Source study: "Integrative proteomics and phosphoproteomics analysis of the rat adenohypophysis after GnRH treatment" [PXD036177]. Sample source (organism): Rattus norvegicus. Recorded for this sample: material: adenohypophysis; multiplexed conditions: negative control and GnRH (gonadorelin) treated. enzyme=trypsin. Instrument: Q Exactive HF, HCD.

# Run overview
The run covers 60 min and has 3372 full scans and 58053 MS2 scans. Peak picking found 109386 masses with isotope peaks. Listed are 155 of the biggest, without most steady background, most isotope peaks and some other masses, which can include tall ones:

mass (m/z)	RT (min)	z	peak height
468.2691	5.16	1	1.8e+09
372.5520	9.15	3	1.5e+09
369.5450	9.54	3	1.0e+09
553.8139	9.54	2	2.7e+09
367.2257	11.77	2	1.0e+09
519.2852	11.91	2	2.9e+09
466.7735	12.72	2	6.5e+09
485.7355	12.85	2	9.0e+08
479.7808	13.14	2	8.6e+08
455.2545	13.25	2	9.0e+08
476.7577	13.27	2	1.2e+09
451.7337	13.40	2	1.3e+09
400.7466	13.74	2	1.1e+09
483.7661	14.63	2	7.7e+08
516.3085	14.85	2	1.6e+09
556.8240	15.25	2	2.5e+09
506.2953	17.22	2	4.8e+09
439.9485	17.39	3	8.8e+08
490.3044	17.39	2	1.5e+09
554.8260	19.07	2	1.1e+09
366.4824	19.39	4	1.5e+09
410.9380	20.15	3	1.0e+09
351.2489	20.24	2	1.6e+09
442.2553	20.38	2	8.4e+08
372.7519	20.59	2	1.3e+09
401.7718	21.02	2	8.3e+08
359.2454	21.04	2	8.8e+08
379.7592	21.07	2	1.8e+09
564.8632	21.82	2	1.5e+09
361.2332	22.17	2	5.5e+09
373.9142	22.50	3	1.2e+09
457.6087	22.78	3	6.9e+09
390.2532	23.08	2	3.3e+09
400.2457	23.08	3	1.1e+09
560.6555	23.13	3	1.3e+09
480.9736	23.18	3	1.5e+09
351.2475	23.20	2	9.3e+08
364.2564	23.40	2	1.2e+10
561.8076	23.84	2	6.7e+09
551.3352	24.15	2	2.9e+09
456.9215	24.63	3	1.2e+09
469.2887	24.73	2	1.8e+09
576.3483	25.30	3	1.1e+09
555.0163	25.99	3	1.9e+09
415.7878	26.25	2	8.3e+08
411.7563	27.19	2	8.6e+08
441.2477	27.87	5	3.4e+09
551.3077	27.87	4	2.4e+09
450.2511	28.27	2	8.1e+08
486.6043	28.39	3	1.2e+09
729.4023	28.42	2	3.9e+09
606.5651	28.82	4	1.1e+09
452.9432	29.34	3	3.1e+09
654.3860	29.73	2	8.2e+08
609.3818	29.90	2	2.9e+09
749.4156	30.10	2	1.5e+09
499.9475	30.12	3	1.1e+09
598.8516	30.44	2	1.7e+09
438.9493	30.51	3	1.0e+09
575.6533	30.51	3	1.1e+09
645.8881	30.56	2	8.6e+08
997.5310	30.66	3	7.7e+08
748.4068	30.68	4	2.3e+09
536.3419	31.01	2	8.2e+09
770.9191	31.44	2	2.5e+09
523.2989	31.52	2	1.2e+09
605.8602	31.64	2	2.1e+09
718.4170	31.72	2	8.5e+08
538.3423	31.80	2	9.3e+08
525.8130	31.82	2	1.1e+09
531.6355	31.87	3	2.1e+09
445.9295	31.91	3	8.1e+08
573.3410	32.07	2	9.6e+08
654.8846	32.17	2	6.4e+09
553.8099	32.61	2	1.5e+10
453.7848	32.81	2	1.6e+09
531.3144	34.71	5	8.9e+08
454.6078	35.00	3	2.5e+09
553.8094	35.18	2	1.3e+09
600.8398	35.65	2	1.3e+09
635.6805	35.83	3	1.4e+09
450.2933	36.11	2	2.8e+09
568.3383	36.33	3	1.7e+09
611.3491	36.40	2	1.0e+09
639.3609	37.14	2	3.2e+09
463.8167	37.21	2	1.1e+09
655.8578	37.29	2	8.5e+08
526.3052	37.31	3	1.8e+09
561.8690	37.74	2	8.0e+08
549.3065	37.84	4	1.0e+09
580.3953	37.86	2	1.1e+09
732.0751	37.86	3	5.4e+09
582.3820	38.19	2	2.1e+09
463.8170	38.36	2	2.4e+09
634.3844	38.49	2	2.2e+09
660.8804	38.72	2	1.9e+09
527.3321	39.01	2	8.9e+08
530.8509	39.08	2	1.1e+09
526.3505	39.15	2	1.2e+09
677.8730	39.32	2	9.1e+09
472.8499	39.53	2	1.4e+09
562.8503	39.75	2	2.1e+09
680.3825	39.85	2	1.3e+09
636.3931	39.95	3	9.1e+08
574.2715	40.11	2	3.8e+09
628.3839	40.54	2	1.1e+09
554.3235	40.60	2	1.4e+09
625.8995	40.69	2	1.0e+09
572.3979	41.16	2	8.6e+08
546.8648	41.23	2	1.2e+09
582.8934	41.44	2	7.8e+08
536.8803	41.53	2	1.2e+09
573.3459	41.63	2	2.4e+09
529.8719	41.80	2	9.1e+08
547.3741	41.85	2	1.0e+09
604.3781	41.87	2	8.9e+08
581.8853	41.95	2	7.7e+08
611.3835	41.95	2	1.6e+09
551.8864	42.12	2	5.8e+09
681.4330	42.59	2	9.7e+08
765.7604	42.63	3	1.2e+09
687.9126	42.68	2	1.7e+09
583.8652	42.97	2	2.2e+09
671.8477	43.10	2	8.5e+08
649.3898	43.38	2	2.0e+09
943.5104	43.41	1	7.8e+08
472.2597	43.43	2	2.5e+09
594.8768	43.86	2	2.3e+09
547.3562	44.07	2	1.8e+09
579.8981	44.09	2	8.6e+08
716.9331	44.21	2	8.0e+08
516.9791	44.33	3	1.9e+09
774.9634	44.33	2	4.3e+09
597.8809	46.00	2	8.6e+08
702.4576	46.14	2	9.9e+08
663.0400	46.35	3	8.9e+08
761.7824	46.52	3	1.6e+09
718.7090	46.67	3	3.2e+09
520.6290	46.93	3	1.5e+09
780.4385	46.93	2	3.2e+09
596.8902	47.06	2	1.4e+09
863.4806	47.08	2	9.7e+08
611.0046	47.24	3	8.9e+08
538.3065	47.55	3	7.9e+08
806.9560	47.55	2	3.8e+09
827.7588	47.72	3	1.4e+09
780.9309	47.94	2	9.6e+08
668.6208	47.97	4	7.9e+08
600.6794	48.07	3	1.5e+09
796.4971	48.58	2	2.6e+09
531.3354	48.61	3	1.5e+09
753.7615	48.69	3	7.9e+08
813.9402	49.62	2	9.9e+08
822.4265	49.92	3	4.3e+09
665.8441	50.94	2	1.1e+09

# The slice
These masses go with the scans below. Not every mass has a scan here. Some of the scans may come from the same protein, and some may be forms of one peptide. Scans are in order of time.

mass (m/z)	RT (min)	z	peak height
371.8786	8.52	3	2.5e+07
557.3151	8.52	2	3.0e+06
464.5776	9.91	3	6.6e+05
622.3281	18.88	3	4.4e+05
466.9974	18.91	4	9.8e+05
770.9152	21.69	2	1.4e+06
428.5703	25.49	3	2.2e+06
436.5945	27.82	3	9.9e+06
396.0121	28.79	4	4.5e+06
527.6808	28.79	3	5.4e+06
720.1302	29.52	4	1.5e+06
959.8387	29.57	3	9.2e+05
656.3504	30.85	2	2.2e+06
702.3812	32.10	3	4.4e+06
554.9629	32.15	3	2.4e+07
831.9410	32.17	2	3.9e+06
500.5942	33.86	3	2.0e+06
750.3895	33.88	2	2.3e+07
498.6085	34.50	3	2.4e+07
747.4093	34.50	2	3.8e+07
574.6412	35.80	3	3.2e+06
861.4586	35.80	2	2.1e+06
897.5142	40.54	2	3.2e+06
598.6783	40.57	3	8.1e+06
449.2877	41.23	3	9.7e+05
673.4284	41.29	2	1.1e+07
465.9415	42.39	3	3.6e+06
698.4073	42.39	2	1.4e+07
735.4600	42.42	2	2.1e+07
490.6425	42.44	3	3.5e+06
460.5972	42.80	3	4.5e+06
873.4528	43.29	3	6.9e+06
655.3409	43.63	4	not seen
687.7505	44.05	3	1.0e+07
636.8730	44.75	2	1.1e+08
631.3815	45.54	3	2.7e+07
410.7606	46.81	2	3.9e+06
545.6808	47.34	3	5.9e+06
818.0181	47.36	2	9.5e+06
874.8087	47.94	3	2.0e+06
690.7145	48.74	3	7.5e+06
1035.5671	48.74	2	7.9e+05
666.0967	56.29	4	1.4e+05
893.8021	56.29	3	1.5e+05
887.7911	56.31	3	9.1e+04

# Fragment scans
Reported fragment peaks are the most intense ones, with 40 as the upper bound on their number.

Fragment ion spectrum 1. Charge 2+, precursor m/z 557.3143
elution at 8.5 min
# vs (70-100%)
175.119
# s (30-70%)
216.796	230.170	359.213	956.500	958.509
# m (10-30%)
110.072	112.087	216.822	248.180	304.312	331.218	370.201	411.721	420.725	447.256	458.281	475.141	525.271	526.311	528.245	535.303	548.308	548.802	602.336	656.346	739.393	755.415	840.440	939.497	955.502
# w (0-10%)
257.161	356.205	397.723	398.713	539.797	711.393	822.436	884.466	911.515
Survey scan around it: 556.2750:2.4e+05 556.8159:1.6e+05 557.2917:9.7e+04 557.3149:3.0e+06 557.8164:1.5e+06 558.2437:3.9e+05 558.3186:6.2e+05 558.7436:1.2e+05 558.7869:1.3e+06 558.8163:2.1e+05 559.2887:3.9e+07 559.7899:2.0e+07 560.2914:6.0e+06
Annotation: y1 at 175.119, intact tag at 230.170, b1 at 359.213, y7 at 755.415, b6++ at 420.725, Imm-H at 110.072, b6-H2O++ at 411.721, p-NH3++ at 548.802, b6 at 840.440, b4 at 602.336, b5++ at 370.201, b5 at 739.393, p-H2O++ at 548.308, b2 at 458.281, y6 at 656.346, a1 at 331.218, Imm-R-NH3 at 112.087, b6-H2O at 822.436, y2-NH3 at 257.161
Putative peptide: (+229.16)-EVSGHTVR (prob. 99%)

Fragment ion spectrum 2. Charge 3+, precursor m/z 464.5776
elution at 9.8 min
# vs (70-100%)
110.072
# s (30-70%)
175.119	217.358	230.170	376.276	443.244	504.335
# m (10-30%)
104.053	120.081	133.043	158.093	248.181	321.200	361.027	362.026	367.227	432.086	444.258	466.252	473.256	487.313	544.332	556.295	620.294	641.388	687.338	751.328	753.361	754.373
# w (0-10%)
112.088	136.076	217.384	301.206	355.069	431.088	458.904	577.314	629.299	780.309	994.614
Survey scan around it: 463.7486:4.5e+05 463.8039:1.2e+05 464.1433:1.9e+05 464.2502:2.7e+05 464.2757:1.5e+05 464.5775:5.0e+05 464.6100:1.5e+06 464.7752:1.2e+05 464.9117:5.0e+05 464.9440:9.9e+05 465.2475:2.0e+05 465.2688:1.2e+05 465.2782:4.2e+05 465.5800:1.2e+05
Annotation: Imm-H at 110.072, y2 at 504.335, y1 at 376.276, intact tag at 230.170, p-CH4SO+++ at 443.244, b4-CH4SO at 687.338, b3-CH4SO at 556.295, b2 at 473.256, b3 at 620.294, y3++ at 321.200, y2-NH3 at 487.313, y3 at 641.388, b4 at 751.328, Imm-M at 104.053, p-NH3+++ at 458.904
Putative peptide: (+229.16)-ENM(+15.99)MHQK(+229.16) (prob. 95%)

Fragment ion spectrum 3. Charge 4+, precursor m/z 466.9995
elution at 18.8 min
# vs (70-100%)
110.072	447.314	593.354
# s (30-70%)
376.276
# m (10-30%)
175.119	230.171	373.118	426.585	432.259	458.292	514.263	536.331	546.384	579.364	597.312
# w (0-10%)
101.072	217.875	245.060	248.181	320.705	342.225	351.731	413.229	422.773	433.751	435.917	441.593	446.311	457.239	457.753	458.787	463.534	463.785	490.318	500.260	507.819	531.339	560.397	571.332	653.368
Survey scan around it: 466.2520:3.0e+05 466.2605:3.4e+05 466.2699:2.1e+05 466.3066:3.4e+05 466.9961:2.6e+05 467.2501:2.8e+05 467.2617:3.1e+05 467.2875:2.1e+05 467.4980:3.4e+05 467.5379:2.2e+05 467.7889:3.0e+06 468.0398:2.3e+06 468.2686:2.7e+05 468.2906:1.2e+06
Annotation: Imm-H at 110.072, y5 at 597.312, b7++ at 514.263, intact tag at 230.171, y1 at 175.119, y4 at 500.260, b6++ at 457.239, Imm-Q at 101.072, y3 at 413.229, b3 at 531.339
Putative peptide: (+229.16)-LTSHMNNLQPSHTR (prob. 99%)

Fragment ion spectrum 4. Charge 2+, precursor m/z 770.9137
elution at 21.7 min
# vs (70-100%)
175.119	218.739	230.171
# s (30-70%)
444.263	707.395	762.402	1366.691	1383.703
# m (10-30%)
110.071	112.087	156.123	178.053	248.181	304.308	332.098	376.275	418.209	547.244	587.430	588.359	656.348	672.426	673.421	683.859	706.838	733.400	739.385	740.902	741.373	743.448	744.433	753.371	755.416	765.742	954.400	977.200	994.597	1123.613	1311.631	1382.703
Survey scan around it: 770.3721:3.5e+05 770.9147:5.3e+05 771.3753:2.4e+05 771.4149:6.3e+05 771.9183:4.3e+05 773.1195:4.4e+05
Annotation: intact tag at 230.171, y1 at 175.119, p-NH3++ at 762.402, b7 at 1366.691, b1 at 587.430, y4 at 547.244, y3 at 418.209, b7++ at 683.859, b4 at 994.597, b5 at 1123.613, y7 at 954.400, Imm-R-NH3 at 112.087
Putative peptide: (+229.16)-K(+229.16)FMEENER (prob. 90%)

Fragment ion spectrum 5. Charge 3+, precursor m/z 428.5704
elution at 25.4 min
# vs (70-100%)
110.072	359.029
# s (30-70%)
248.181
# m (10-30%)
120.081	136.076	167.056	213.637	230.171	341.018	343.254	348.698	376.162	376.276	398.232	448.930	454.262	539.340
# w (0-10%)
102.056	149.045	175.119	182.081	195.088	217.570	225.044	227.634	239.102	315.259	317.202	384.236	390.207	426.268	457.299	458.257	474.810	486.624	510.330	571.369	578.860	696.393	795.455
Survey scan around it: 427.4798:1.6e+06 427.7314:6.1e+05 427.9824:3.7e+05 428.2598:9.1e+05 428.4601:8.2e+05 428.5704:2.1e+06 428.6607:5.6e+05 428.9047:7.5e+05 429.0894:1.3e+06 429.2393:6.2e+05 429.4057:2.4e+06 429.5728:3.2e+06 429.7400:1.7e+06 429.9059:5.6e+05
Annotation: Imm-H at 110.072, intact tag at 230.171, b2 at 454.262, Imm-Y at 136.076, b4++ at 348.698, b5++ at 398.232, y3 at 376.162, y1 at 182.081, a2 at 426.268, b5 at 795.455, b1 at 317.202, y2 at 239.102, Imm-E at 102.056, b4 at 696.393, b2++ at 227.634
Putative peptide: (+229.16)-SHIEVIHGY (prob. 99%)

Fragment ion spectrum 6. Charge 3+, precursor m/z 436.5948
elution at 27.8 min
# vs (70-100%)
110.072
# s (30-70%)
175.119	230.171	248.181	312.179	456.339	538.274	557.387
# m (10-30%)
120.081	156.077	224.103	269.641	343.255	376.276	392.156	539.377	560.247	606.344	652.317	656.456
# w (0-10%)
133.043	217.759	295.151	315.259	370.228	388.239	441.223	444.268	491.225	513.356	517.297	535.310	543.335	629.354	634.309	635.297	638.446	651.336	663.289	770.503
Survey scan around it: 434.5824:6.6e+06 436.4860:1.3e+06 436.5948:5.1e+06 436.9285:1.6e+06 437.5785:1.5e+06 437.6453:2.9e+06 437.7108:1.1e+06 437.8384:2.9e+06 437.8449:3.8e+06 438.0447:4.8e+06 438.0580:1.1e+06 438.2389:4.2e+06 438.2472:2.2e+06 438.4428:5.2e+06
Annotation: Imm-H at 110.072, b3 at 557.387, y4 at 538.274, intact tag at 230.171, b2 at 456.339, y2 at 312.179, y1 at 175.119, b3-H2O at 539.377, b1 at 343.255, y4++ at 269.641, y5 at 652.317, b4 at 656.456, y3 at 441.223, b4-H2O at 638.446, b5 at 770.503, y5-H2O at 634.309, a1 at 315.259, y5-NH3 at 635.297, y2-NH3 at 295.151
Putative peptide: (+229.16)-LLTVNPEHR (prob. 99%)

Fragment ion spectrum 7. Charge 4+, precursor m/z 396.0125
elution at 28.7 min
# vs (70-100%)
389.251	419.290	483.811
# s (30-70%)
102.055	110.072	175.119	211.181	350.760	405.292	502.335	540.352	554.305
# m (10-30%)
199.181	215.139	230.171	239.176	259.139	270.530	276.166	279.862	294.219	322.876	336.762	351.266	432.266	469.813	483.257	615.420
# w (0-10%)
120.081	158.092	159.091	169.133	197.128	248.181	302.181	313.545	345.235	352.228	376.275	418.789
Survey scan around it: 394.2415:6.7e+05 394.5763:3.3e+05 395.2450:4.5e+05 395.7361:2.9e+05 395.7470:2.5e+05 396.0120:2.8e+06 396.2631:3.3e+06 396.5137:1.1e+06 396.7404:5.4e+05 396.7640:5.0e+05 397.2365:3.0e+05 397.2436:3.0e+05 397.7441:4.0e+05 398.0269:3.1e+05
Annotation: b4++ at 483.811, b3++ at 419.290, y3 at 389.251, y4 at 502.335, Imm-H at 110.072, b2++ at 350.760, y1 at 175.119, Imm-E at 102.055, b5++ at 540.352, y2 at 276.166, y5 at 615.420, b4+++ at 322.876, y2-NH3 at 259.139, intact tag at 230.171, internal IT at 215.139, b1++ at 294.219, b3+++ at 279.862, internal IT-H2O at 197.128, y1-NH3 at 158.092
Putative peptide: (+229.16)-K(+229.16)LHELIITR (prob. 99%)

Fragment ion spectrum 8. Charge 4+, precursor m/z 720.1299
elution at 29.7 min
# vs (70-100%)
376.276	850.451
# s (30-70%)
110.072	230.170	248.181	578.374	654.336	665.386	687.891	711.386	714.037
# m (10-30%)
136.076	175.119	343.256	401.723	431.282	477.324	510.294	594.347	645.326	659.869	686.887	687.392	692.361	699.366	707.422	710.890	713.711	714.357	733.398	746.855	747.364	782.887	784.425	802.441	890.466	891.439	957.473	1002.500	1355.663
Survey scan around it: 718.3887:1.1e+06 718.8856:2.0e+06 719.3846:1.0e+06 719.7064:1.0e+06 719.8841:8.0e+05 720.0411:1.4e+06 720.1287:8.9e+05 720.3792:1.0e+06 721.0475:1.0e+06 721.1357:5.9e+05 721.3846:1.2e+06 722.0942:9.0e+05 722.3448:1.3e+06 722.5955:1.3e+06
Annotation: y1 at 376.276, intact tag at 230.170, y3 at 578.374, b8++ at 659.869, b5++ at 510.294, b9++ at 733.398, y2 at 477.324, b13-H2O++ at 890.466, y4 at 707.422
Putative peptide: (+229.16)-TK(+229.16)SEN(+0.98)GLEFTSSGSANTETTK(+229.16) (prob. 85%)

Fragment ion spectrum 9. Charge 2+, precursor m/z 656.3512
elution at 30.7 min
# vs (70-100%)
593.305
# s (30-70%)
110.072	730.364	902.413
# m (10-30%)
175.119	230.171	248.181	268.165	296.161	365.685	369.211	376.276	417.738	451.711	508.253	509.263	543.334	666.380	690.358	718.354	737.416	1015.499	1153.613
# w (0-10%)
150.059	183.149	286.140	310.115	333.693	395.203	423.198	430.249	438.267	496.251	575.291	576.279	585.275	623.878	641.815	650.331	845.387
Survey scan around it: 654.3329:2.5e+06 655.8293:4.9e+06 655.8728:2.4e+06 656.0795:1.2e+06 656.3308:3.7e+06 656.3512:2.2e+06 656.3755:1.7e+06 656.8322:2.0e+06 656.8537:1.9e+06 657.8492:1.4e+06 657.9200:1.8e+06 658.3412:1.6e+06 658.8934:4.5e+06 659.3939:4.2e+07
Annotation: Imm-H at 110.072, b5++ at 369.211, intact tag at 230.171, b6++ at 417.738, b5 at 737.416, b4 at 666.380, b2 at 438.267, y1 at 150.059, y6 at 575.291
Putative peptide: (+229.16)-AHVEAPIAGSM (prob. 99%)

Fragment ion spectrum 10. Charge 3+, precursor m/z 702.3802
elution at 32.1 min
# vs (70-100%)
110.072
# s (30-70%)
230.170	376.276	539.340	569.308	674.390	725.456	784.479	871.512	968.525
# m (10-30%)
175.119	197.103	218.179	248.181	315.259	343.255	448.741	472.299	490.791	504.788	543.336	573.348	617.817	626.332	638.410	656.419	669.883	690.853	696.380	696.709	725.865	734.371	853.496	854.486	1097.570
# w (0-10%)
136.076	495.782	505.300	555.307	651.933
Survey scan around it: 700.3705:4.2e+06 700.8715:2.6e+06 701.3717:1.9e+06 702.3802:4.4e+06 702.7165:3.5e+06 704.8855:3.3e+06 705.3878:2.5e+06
Annotation: Imm-H at 110.072, y2 at 539.340, intact tag at 230.170, y1 at 376.276, b6 at 871.512, b8++ at 569.308, b5 at 784.479, y6 at 968.525, y3 at 638.410, y7 at 1097.570, p-NH3+++ at 696.709, b9++ at 626.332, b4 at 656.419, b10++ at 690.853, y5 at 854.486, b1 at 343.255, b3 at 543.336, b7++ at 504.788, b2 at 472.299, b6-H2O at 853.496, p-H2O+++ at 696.380, y8++ at 617.817, a1 at 315.259, b11++ at 734.371, Imm-Y at 136.076, b7-H2O++ at 495.782
Putative peptide: (+229.16)-IEALQSHENESVYK(+229.16) (prob. 99%)

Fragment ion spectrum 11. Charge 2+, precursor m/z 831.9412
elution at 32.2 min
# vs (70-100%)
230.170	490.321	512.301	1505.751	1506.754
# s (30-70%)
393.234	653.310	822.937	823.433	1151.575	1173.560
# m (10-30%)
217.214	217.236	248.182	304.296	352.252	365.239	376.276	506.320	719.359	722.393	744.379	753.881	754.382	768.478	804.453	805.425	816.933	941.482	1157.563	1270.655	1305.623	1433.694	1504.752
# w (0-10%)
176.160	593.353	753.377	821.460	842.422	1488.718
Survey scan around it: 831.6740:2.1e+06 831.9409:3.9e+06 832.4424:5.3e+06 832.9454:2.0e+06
Annotation: intact tag at 230.170, y2 at 490.321, p-NH3++ at 823.433, b9 at 1173.560, p-H2O++ at 822.937, b1 at 393.234, y10 at 1270.655, b2 at 506.320, y1 at 376.276, y9 at 1157.563, b4 at 722.393, y7 at 941.482, a1 at 365.239, y5-H2O at 753.377, b5 at 821.460, y6 at 842.422, b3 at 593.353
Putative peptide: (+229.16)-YLSEVASGDNK(+229.16) plus a sodium ion in place of a proton (+21.982 Da), site not determined (prob. 90%)

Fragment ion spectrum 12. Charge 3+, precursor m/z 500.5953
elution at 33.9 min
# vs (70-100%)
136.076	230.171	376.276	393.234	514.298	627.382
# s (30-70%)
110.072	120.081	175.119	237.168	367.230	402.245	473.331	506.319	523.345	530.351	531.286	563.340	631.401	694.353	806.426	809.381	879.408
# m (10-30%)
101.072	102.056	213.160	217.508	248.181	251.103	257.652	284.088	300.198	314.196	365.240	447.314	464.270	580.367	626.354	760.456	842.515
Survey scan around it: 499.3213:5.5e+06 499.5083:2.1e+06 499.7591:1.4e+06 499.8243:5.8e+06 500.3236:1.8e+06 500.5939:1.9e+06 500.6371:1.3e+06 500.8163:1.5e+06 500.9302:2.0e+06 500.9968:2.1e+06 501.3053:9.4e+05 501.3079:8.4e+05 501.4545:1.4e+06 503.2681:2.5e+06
Annotation: Imm-Y at 136.076, intact tag at 230.171, b1 at 393.234, y1 at 175.119, b2 at 506.319, y4 at 531.286, b3 at 563.340, y5 at 694.353, y3 at 402.245, b5 at 806.426, y6 at 809.381, Imm-E at 102.056, Imm-Q at 101.072, a1 at 365.240
Putative peptide: (+229.16)-YLGQDYENLR (prob. 99%)

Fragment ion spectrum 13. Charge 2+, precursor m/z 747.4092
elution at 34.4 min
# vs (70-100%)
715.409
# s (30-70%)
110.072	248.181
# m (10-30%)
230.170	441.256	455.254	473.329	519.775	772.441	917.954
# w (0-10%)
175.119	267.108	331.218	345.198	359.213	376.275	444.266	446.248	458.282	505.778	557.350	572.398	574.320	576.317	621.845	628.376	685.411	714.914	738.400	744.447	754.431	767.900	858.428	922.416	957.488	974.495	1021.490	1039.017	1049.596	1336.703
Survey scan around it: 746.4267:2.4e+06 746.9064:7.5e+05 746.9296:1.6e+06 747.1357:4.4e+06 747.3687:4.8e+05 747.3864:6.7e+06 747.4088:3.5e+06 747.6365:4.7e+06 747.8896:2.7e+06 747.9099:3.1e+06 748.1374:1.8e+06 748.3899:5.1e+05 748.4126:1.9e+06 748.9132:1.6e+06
Annotation: p-CH4SO++ at 715.409, y2 at 473.329, intact tag at 230.170, b1 at 359.213, y1 at 376.275, b6-CH4SO at 957.488, b6 at 1021.490, y3 at 572.398, a1 at 331.218, p-H2O++ at 738.400, b5 at 922.416
Putative peptide: (+229.16)-EM(+15.99)WTEVPK(+229.16) (prob. 90%)

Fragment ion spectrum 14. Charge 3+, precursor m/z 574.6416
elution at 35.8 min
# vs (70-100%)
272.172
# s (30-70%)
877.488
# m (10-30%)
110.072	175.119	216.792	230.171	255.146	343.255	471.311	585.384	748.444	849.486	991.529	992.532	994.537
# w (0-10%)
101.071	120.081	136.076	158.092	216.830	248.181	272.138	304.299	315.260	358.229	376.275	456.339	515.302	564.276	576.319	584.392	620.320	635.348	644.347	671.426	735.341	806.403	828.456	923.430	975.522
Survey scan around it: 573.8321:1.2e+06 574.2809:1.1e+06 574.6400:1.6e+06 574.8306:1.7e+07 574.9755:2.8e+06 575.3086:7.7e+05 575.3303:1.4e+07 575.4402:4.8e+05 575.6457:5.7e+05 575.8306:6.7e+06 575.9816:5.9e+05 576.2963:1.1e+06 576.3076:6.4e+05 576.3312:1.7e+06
Annotation: y1 at 175.119, intact tag at 230.171, b2 at 471.311, y5 at 620.320, b3 at 584.392, y1-NH3 at 158.092, y6 at 735.341, Imm-Q at 101.071, b4 at 671.426, y8 at 923.430, b1 at 358.229
Putative peptide: (+229.16)-QILSQSTDSLNMR (prob. 95%)
Probably co-isolated: (+229.16)-LLEYEPR, charge 2, m/z 574.83; its peaks: y2 at 272.172, b2 at 456.339, y4 at 564.276, b3 at 585.384, b4 at 748.444, y6 at 806.403, b5 at 877.488

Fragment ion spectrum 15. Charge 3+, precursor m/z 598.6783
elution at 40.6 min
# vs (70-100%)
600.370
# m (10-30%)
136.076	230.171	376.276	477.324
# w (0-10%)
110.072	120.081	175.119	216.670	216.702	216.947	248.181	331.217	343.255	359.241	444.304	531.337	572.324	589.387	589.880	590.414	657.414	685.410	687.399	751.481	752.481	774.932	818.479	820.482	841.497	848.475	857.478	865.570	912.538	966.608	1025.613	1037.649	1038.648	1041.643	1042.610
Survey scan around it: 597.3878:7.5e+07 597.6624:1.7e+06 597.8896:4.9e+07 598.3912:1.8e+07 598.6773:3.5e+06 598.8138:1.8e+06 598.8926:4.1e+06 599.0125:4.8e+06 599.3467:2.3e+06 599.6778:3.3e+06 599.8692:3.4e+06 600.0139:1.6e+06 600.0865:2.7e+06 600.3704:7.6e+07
Annotation: intact tag at 230.171, y1 at 376.276, Imm-Y at 136.076, y2 at 477.324, b4 at 685.410, b3 at 572.324, b5 at 848.475, y3 at 590.414, a5 at 820.482, a4 at 657.414, b1 at 343.255
Putative peptide: (+229.16)-LNN(+0.98)IYQNNLTK(+229.16) (prob. 55%); or (+229.16)-LN(+0.98)NIYQNNLTK(+229.16) (prob. 40%)
The site of the modification is ambiguous.

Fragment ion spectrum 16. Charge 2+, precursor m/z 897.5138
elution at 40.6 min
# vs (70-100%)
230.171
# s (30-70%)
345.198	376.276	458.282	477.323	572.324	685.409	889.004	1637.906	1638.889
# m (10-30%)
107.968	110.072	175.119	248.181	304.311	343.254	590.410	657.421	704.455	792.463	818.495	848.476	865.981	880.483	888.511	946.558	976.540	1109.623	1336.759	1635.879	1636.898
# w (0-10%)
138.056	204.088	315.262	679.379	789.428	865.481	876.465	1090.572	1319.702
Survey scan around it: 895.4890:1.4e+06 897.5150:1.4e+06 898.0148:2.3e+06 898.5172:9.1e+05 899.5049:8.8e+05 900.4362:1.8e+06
Annotation: intact tag at 230.171, y1 at 376.276, p-NH3++ at 889.004, b2 at 458.282, b4 at 685.409, b3 at 572.324, y2 at 477.323, y7 at 1109.623, y5 at 818.495, p-H2O++ at 888.511, b1 at 343.254, b5 at 848.476, y9 at 1336.759, b6 at 976.540, y4 at 704.455, y6 at 946.558, y3 at 590.410, a1 at 315.262, b7 at 1090.572, y9-NH3 at 1319.702
Putative peptide: (+229.16)-LN(+0.98)NIYQNNLTK(+229.16) (prob. 99%)

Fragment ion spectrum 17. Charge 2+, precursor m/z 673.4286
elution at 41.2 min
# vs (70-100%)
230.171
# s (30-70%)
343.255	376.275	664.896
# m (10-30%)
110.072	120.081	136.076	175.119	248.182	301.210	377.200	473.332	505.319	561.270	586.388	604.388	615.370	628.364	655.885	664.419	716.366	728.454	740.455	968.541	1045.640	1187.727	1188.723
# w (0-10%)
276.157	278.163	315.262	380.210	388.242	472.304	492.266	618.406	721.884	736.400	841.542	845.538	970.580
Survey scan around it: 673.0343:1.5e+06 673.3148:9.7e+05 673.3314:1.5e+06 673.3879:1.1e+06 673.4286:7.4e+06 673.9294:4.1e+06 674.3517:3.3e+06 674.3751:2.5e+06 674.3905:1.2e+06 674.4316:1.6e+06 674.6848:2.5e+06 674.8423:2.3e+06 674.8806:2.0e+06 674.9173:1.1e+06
Annotation: intact tag at 230.171, y1 at 376.275, y2 at 505.319, b4 at 615.370, b5 at 728.454, a3 at 473.332, b1 at 301.210, p-H2O++ at 664.419, y7 at 1045.640, y3 at 618.406, b2 at 388.242, b7 at 970.580, b6 at 841.542, y5 at 845.538
Putative peptide: (+229.16)-ASLNLIEK(+229.16) (prob. 99%)

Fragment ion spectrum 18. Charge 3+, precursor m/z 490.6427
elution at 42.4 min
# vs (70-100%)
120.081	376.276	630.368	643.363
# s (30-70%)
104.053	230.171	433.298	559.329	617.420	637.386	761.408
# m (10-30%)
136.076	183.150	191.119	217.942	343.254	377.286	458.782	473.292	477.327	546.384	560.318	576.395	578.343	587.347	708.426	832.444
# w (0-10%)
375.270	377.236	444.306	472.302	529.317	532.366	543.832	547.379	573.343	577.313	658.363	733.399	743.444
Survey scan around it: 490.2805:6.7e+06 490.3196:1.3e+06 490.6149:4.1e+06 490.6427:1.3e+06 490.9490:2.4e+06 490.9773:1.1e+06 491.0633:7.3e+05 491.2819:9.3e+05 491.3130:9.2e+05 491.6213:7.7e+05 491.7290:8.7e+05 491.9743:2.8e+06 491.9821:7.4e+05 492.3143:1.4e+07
Annotation: y1 at 376.276, b4 at 643.363, intact tag at 230.171, y2 at 433.298, y4 at 617.420, y3 at 546.384, b1 at 343.254, b2 at 472.302, b3 at 529.317, a2 at 444.306
Putative peptide: (+229.16)-LEGNPIALGK(+229.16) (prob. 99%)

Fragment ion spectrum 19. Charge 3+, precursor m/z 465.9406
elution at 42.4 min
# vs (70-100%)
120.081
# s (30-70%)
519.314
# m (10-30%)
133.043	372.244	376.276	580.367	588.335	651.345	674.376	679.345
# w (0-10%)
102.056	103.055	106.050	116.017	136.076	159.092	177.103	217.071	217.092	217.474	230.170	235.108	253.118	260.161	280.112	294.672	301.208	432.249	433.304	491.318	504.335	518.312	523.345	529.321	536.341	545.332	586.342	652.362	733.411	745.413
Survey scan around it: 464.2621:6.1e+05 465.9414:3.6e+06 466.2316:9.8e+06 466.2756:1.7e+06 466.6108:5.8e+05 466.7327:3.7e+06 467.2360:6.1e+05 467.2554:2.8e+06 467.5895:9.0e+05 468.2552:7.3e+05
Annotation: Imm-F at 120.081, y1 at 376.276, b4 at 674.376, y3 at 580.367, y2 at 523.345, intact tag at 230.170, b5 at 745.413, b3 at 545.332, b2 at 432.249, Imm-E at 102.056, y8++ at 518.312
Putative peptide: (+229.16)-MAIEAAGFK(+229.16) (prob. 99%)

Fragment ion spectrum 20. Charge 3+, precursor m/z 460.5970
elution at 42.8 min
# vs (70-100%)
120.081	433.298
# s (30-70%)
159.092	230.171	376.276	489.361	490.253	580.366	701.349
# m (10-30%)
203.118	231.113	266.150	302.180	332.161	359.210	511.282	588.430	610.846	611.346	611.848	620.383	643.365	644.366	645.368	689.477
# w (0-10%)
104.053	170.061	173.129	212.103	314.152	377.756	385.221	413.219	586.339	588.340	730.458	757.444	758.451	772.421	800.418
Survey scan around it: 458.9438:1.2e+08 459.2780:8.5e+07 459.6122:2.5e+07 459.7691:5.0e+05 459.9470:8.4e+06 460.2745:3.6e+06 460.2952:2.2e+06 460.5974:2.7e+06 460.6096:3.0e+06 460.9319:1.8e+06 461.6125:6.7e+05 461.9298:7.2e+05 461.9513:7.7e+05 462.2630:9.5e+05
Annotation: y2 at 433.298, Imm-F at 120.081, y1 at 376.276, b4 at 701.349, intact tag at 230.171, b2 at 490.253, y3 at 580.366, b1 at 359.210, b5 at 800.418, a5 at 772.421, Imm-M at 104.053, internal PN at 212.103
Putative peptide: (+229.16)-EMPNVFGK(+229.16) (prob. 99%)

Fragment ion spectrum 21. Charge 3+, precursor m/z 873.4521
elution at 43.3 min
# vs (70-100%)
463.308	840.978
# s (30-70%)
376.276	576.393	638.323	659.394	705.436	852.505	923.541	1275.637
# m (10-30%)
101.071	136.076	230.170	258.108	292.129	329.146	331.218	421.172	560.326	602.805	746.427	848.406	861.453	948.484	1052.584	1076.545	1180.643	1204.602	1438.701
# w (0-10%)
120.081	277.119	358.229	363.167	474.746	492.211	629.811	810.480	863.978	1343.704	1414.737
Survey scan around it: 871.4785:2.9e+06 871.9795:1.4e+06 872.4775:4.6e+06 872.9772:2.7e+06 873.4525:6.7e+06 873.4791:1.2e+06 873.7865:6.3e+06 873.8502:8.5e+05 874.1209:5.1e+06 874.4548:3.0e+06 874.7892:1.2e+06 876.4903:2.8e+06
Annotation: y2 at 463.308, y1 at 376.276, y3 at 576.393, y5 at 852.505, y4 at 705.436, b4 at 659.394, y6 at 923.541, b10 at 1275.637, b6 at 861.453, b8 at 1076.545, y7 at 1052.584, Imm-Y at 136.076, b9 at 1204.602, b11 at 1438.701, intact tag at 230.170, b7 at 948.484, internal QE at 258.108, internal YQ at 292.129, b5 at 746.427, y8 at 1180.643, internal YQE at 421.172, b3 at 560.326, internal QEA at 329.146, Imm-Q at 101.071, y9 at 1343.704, internal AYQE at 492.211, y10 at 1414.737, Imm-F at 120.081, b1 at 358.229, internal FE at 277.119, internal QAY at 363.167
Putative peptide: (+229.16)-QTTVSN(+0.98)SQQAYQEAFEISK(+229.16) (prob. 99%)

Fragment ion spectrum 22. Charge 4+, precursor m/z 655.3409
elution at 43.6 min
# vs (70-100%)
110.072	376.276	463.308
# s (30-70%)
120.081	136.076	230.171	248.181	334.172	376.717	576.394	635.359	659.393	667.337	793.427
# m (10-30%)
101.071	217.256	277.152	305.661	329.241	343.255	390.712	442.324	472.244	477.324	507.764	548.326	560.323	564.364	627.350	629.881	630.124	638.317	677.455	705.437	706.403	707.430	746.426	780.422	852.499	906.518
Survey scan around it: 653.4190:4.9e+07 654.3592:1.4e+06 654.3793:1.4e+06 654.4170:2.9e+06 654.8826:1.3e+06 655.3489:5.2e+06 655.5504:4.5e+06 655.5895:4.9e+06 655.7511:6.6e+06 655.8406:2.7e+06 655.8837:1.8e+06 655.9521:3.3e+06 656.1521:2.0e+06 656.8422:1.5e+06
Annotation: y2 at 463.308, y1 at 376.276, Imm-F at 120.081, intact tag at 230.171, Imm-Y at 136.076, y3 at 576.394, b4 at 659.393, y6-NH3 at 906.518, y4 at 705.437, b3 at 560.323, y5 at 852.499, b5 at 746.426, Imm-Q at 101.071
Putative peptide: (+229.16)-QTTVSN(+0.98)SQQAYQEAFEISK(+229.16) (prob. 45%); or (+229.16)-QTTVSNSQ(+0.98)QAYQEAFEISK(+229.16) (prob. 20%); or (+229.16)-QTTVSNSQQ(+0.98)AYQEAFEISK(+229.16) (prob. 15%); or (+229.16)-QTTVSNSQQAYQ(+0.98)EAFEISK(+229.16) (prob. 5%)
The site of the modification is ambiguous.

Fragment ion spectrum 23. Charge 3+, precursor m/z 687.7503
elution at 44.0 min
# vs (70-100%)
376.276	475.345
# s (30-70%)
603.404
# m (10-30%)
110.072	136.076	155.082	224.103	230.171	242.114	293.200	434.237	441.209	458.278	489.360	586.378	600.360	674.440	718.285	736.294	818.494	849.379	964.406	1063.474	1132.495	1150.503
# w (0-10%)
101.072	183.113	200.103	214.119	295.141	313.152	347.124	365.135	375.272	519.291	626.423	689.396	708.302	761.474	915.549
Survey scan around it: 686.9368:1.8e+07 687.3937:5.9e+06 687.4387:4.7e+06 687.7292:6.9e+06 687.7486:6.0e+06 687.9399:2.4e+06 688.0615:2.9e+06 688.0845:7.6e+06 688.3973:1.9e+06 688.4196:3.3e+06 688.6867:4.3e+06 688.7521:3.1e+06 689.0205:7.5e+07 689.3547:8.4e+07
Annotation: y1 at 376.276, intact tag at 230.171, Imm-H at 110.072, b3++ at 434.237, y2 at 489.360, y3 at 626.423, b5++ at 519.291
Putative peptide: (+229.16)-C(+47.98)K(+229.16)ELGITALHIK(+229.16) (prob. 40%)

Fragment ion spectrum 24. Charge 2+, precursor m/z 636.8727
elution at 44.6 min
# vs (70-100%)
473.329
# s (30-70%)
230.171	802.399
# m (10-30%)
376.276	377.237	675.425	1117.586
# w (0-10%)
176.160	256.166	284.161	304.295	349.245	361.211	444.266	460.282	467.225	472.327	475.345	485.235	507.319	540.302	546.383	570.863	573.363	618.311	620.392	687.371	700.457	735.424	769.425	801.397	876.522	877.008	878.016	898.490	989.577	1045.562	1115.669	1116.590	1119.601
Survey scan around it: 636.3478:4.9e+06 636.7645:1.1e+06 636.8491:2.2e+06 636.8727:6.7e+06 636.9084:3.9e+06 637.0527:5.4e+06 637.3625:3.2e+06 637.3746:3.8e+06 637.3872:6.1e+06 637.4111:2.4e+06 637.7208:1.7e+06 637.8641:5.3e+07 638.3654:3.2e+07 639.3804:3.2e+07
Annotation: intact tag at 230.171, y1 at 376.276, y4 at 675.425, y3 at 546.383, y2 at 475.345, b3 at 284.161, b5-H2O at 467.225, a3 at 256.166, b5 at 485.235, y7 at 989.577
Putative peptide: (+42.01)-AGLNSLEAVK(+229.16) (prob. 99%)

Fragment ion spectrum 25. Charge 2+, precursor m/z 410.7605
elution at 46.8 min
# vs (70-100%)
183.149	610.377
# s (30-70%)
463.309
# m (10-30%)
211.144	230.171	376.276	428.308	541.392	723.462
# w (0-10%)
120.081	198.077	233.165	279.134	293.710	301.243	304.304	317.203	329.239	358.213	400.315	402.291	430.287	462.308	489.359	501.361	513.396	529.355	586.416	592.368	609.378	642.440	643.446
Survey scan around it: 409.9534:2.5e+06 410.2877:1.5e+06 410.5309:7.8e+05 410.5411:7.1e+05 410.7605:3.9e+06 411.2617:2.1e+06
Annotation: no assignments
Putative peptide: no peptide assigned

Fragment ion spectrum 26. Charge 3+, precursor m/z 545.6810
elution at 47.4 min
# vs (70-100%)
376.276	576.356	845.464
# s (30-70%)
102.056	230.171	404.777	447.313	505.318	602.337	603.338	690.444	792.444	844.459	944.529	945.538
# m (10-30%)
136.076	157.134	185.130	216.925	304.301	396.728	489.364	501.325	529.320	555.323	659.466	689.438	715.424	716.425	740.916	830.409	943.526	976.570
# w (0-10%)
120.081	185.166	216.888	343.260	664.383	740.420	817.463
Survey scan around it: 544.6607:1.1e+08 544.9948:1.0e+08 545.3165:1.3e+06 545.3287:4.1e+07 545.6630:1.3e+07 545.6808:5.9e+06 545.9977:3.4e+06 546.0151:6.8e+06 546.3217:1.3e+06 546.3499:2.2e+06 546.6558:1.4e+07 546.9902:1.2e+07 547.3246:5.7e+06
Annotation: y1 at 376.276, b5 at 792.444, intact tag at 230.171, y2 at 447.313, b7 at 976.570, Imm-Y at 136.076, y4 at 659.466, b3 at 501.325, b4 at 664.383, b1 at 343.260
Putative peptide: (+229.16)-IGTYQLAIVAK(+229.16) (prob. 99%)

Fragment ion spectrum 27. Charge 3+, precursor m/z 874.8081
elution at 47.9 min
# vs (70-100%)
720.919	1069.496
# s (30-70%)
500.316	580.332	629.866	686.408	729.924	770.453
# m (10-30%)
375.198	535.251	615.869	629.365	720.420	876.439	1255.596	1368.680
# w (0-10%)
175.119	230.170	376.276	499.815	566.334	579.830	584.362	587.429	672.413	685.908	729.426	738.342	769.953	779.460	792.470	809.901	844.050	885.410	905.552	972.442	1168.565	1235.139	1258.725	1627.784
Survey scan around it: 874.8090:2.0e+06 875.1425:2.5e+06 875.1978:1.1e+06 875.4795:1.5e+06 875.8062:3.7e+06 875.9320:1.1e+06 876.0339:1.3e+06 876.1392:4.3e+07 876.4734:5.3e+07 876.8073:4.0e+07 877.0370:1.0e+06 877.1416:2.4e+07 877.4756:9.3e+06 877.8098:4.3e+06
Annotation: y5 at 792.470, b5-NH3 at 885.410, y6 at 905.552, y1 at 376.276, intact tag at 230.170, b12++ at 809.901
Putative peptide: (+229.16)-REEEEFNTGPLSVLTQ(+0.98)SVK(+229.16) (prob. 55%)

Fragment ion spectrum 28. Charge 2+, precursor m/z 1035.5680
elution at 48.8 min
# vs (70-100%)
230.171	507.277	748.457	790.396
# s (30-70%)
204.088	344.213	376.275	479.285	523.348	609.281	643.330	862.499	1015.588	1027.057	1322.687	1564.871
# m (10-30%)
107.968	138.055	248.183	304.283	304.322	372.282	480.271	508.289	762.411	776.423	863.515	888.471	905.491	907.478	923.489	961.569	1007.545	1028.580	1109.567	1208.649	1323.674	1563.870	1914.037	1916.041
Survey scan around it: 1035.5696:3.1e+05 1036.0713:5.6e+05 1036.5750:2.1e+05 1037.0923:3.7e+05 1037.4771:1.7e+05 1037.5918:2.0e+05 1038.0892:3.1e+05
Annotation: y4 at 748.457, b2 at 507.277, intact tag at 230.171, y1 at 376.275, b1 at 344.213, y5 at 862.499, y2 at 523.348, b9 at 1322.687, p-NH3++ at 1027.057, a2 at 479.285, y11 13C at 1564.871, y11 at 1563.870, b6 at 923.489, b8 at 1208.649, b7 at 1109.567, b5 at 776.423, y6 at 961.569
Putative peptide: (+229.16)-NYPATFWVNPQFK(+229.16) (prob. 99%)

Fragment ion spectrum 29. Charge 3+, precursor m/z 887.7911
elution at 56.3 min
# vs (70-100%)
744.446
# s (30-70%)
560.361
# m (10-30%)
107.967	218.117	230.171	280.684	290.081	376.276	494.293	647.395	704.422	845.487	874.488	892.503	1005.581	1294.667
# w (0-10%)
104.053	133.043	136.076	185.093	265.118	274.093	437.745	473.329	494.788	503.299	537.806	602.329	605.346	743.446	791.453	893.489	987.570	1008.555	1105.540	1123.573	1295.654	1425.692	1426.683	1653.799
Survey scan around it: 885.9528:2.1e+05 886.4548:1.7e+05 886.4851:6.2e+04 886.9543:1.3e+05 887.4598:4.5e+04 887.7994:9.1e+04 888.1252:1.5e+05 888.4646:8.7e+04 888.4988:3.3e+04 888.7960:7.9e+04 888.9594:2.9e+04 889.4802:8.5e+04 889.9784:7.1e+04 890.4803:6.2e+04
Annotation: y5 at 744.446, y3 at 560.361, b7 at 1005.581, b6 at 892.503, internal C(+57.02)E at 290.081, y6 at 845.487, b9 at 1294.667, b4 at 704.422, y3++ at 280.684, y1 at 376.276, intact tag at 230.171, y4 at 647.395, b6-H2O at 874.488, y8 at 1123.573, Imm-Y at 136.076, b3 at 605.346, y7 at 1008.555, b5 at 791.453, Imm-M at 104.053, b10 13C at 1426.683, b7-H2O at 987.570, b12 at 1653.799, b10 at 1425.692, internal PS at 185.093, internal YT at 265.118, Imm-C(cam) at 133.043
Putative peptide: (+229.16)-FIDVSTLC(+57.02)EMLDYTPSPSK(+229.16) (prob. 99%)

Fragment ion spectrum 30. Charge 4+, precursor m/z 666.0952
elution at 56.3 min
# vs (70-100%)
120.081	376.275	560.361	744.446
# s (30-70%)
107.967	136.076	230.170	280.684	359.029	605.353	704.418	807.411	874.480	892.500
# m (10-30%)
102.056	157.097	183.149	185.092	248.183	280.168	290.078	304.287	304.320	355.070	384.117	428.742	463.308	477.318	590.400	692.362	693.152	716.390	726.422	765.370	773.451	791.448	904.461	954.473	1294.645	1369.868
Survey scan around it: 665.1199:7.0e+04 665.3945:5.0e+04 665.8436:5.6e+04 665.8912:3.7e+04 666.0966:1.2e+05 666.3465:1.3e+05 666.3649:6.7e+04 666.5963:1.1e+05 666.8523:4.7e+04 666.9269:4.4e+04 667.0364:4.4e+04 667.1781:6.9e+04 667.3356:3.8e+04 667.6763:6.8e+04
Same neutral mass as scan 29, in a different charge state and at about the same time. Recurring here: scan 29's b4, b5, b6, b9, y1, y3, y3++ and y5.
Annotation: Imm-F at 120.081, y3 at 560.361, y1 at 376.275, y5 at 744.446, y3++ at 280.684, b3 at 605.353, Imm-Y at 136.076, b6 at 892.500, b6-H2O at 874.480, b4 at 704.418, intact tag at 230.170, y2 at 463.308, b5 at 791.448, internal PS-CO at 157.097, b9 at 1294.645, Imm-E at 102.056, internal PS at 185.092
Putative peptide: (+229.16)-FIDVSTLC(+57.02)EMLDYTPSPSK(+229.16) (prob. 99%)

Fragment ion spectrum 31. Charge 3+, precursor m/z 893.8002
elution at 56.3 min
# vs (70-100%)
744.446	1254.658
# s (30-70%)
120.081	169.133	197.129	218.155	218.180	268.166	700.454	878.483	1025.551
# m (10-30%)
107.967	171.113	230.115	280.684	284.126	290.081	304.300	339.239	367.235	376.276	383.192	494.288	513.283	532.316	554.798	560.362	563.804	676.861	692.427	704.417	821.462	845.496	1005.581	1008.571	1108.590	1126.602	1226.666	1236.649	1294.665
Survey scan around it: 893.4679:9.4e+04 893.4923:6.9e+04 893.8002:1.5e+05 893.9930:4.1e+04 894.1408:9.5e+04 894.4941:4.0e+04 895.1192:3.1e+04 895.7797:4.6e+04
Annotation: y5 at 744.446, Imm-F at 120.081, y6 at 845.496, y3 at 560.362, b7 at 1005.581, y1 at 376.276, y3++ at 280.684, internal TPSP at 383.192, b4 at 704.417, b9 at 1294.665, y7 at 1008.571
Putative peptide: (+229.16)-FIDVSTLC(+57.02)EM(+15.99)LDYTPSPSK(+229.16) at M+2 (prob. 90%)

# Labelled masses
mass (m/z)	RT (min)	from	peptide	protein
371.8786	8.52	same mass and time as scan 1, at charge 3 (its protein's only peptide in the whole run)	(+229.16)-EVSGHTVR	Sltm (rests on one peptide)
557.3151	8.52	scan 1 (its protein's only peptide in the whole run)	(+229.16)-EVSGHTVR	Sltm (rests on one peptide)
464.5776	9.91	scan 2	(+229.16)-ENM(+15.99)MHQK(+229.16)	Mt-nd4
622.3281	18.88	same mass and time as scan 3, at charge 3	(+229.16)-LTSHMNNLQPSHTR	Mt-nd4
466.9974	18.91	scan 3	(+229.16)-LTSHMNNLQPSHTR	Mt-nd4
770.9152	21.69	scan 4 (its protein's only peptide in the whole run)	(+229.16)-K(+229.16)FMEENER	Bcap29 (rests on one peptide)
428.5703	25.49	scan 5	(+229.16)-SHIEVIHGY	Gsr
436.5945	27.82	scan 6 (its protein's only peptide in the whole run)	(+229.16)-LLTVNPEHR	Stk32c (rests on one peptide)
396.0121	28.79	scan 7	(+229.16)-K(+229.16)LHELIITR	Capn1
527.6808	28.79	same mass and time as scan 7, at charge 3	(+229.16)-K(+229.16)LHELIITR	Capn1
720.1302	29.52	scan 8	(+229.16)-TK(+229.16)SEN(+0.98)GLEFTSSGSANTETTK(+229.16)	Vdac1
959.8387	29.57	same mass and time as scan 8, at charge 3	(+229.16)-TK(+229.16)SEN(+0.98)GLEFTSSGSANTETTK(+229.16)	Vdac1
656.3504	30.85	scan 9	(+229.16)-AHVEAPIAGSM	Mt-nd4
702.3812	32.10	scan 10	(+229.16)-IEALQSHENESVYK(+229.16)	Kpna2
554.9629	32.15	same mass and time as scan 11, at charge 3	(+229.16)-YLSEVASGDNK(+229.16) + a sodium ion in place of a proton (+21.982 Da) (site open)	Ywhab
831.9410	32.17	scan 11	(+229.16)-YLSEVASGDNK(+229.16) with a sodium ion in place of a proton (+21.982 Da); the site is not settled	Ywhab
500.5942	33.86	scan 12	(+229.16)-YLGQDYENLR	Capn1
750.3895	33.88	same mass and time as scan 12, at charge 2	(+229.16)-YLGQDYENLR	Capn1
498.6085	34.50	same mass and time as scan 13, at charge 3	(+229.16)-EM(+15.99)WTEVPK(+229.16)	Snrpd2
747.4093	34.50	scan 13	(+229.16)-EM(+15.99)WTEVPK(+229.16)	Snrpd2
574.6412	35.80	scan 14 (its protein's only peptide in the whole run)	(+229.16)-QILSQSTDSLNMR	Arhgef2 (rests on one peptide)
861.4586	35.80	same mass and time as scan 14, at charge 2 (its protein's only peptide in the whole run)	(+229.16)-QILSQSTDSLNMR	Arhgef2 (rests on one peptide)
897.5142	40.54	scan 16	(+229.16)-LN(+0.98)NIYQNNLTK(+229.16)	Gsr
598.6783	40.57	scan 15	(+229.16)-LNN(+0.98)IYQNNLTK(+229.16) (site uncertain)	Gsr
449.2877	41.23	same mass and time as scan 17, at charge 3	(+229.16)-ASLNLIEK(+229.16)	Kpna2
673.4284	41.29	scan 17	(+229.16)-ASLNLIEK(+229.16)	Kpna2
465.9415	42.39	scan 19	(+229.16)-MAIEAAGFK(+229.16)	Capn1
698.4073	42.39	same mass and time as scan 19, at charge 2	(+229.16)-MAIEAAGFK(+229.16)	Capn1
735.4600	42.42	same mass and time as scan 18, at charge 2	(+229.16)-LEGNPIALGK(+229.16)	Ogn
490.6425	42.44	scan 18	(+229.16)-LEGNPIALGK(+229.16)	Ogn
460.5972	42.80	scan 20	(+229.16)-EMPNVFGK(+229.16)	Ehd1
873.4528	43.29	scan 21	(+229.16)-QTTVSN(+0.98)SQQAYQEAFEISK(+229.16)	Ywhab
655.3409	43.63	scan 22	(+229.16)-QTTVSN(+0.98)SQQAYQEAFEISK(+229.16) (site uncertain)	Ywhab
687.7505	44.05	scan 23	(+229.16)-C(+47.98)K(+229.16)ELGITALHIK(+229.16) (only a guess)	Rps14, if the peptide is right
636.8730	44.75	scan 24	(+42.01)-AGLNSLEAVK(+229.16)	Tpm4
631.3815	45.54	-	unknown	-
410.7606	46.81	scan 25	unknown	-
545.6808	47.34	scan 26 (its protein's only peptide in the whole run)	(+229.16)-IGTYQLAIVAK(+229.16)	Mri1 (rests on one peptide)
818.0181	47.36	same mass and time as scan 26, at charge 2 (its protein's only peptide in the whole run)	(+229.16)-IGTYQLAIVAK(+229.16)	Mri1 (rests on one peptide)
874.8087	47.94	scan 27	(+229.16)-REEEEFNTGPLSVLTQ(+0.98)SVK(+229.16) (uncertain)	Snrpd2, if the peptide is right
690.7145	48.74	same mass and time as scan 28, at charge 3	(+229.16)-NYPATFWVNPQFK(+229.16)	Capn1
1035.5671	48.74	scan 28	(+229.16)-NYPATFWVNPQFK(+229.16)	Capn1
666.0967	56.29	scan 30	(+229.16)-FIDVSTLC(+57.02)EMLDYTPSPSK(+229.16)	Mpi
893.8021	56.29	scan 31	(+229.16)-FIDVSTLC(+57.02)EM(+15.99)LDYTPSPSK(+229.16) at M+2	Mpi
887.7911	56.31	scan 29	(+229.16)-FIDVSTLC(+57.02)EMLDYTPSPSK(+229.16)	Mpi

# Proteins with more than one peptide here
- Scans 2, 3 and 9: 3 peptides of NADH-ubiquinone oxidoreductase chain 4 (Mt-nd4, P05508). These scans cover residues 87-93, 219-229 and 419-432 of its 459 residues.
- Scans 5, 15 and 16: 2 peptides of Glutathione reductase (Gsr, P70619). These scans cover residues 52-71 of its 424 residues.
- Scans 7, 12, 19 and 28: 4 peptides of Calpain-1 catalytic subunit (Capn1, P97571). These scans cover residues 37-46, 386-398, 641-649 and 653-661 of its 713 residues.
- Scans 10 and 17: 2 peptides of Importin subunit alpha (Kpna2, Q6P6T9). These scans cover residues 476-497 of its 532 residues.
- Scans 11, 21 and 22: 2 peptides of 14-3-3 protein beta/alpha (Ywhab, P35213). These scans cover residues 130-159 of its 246 residues.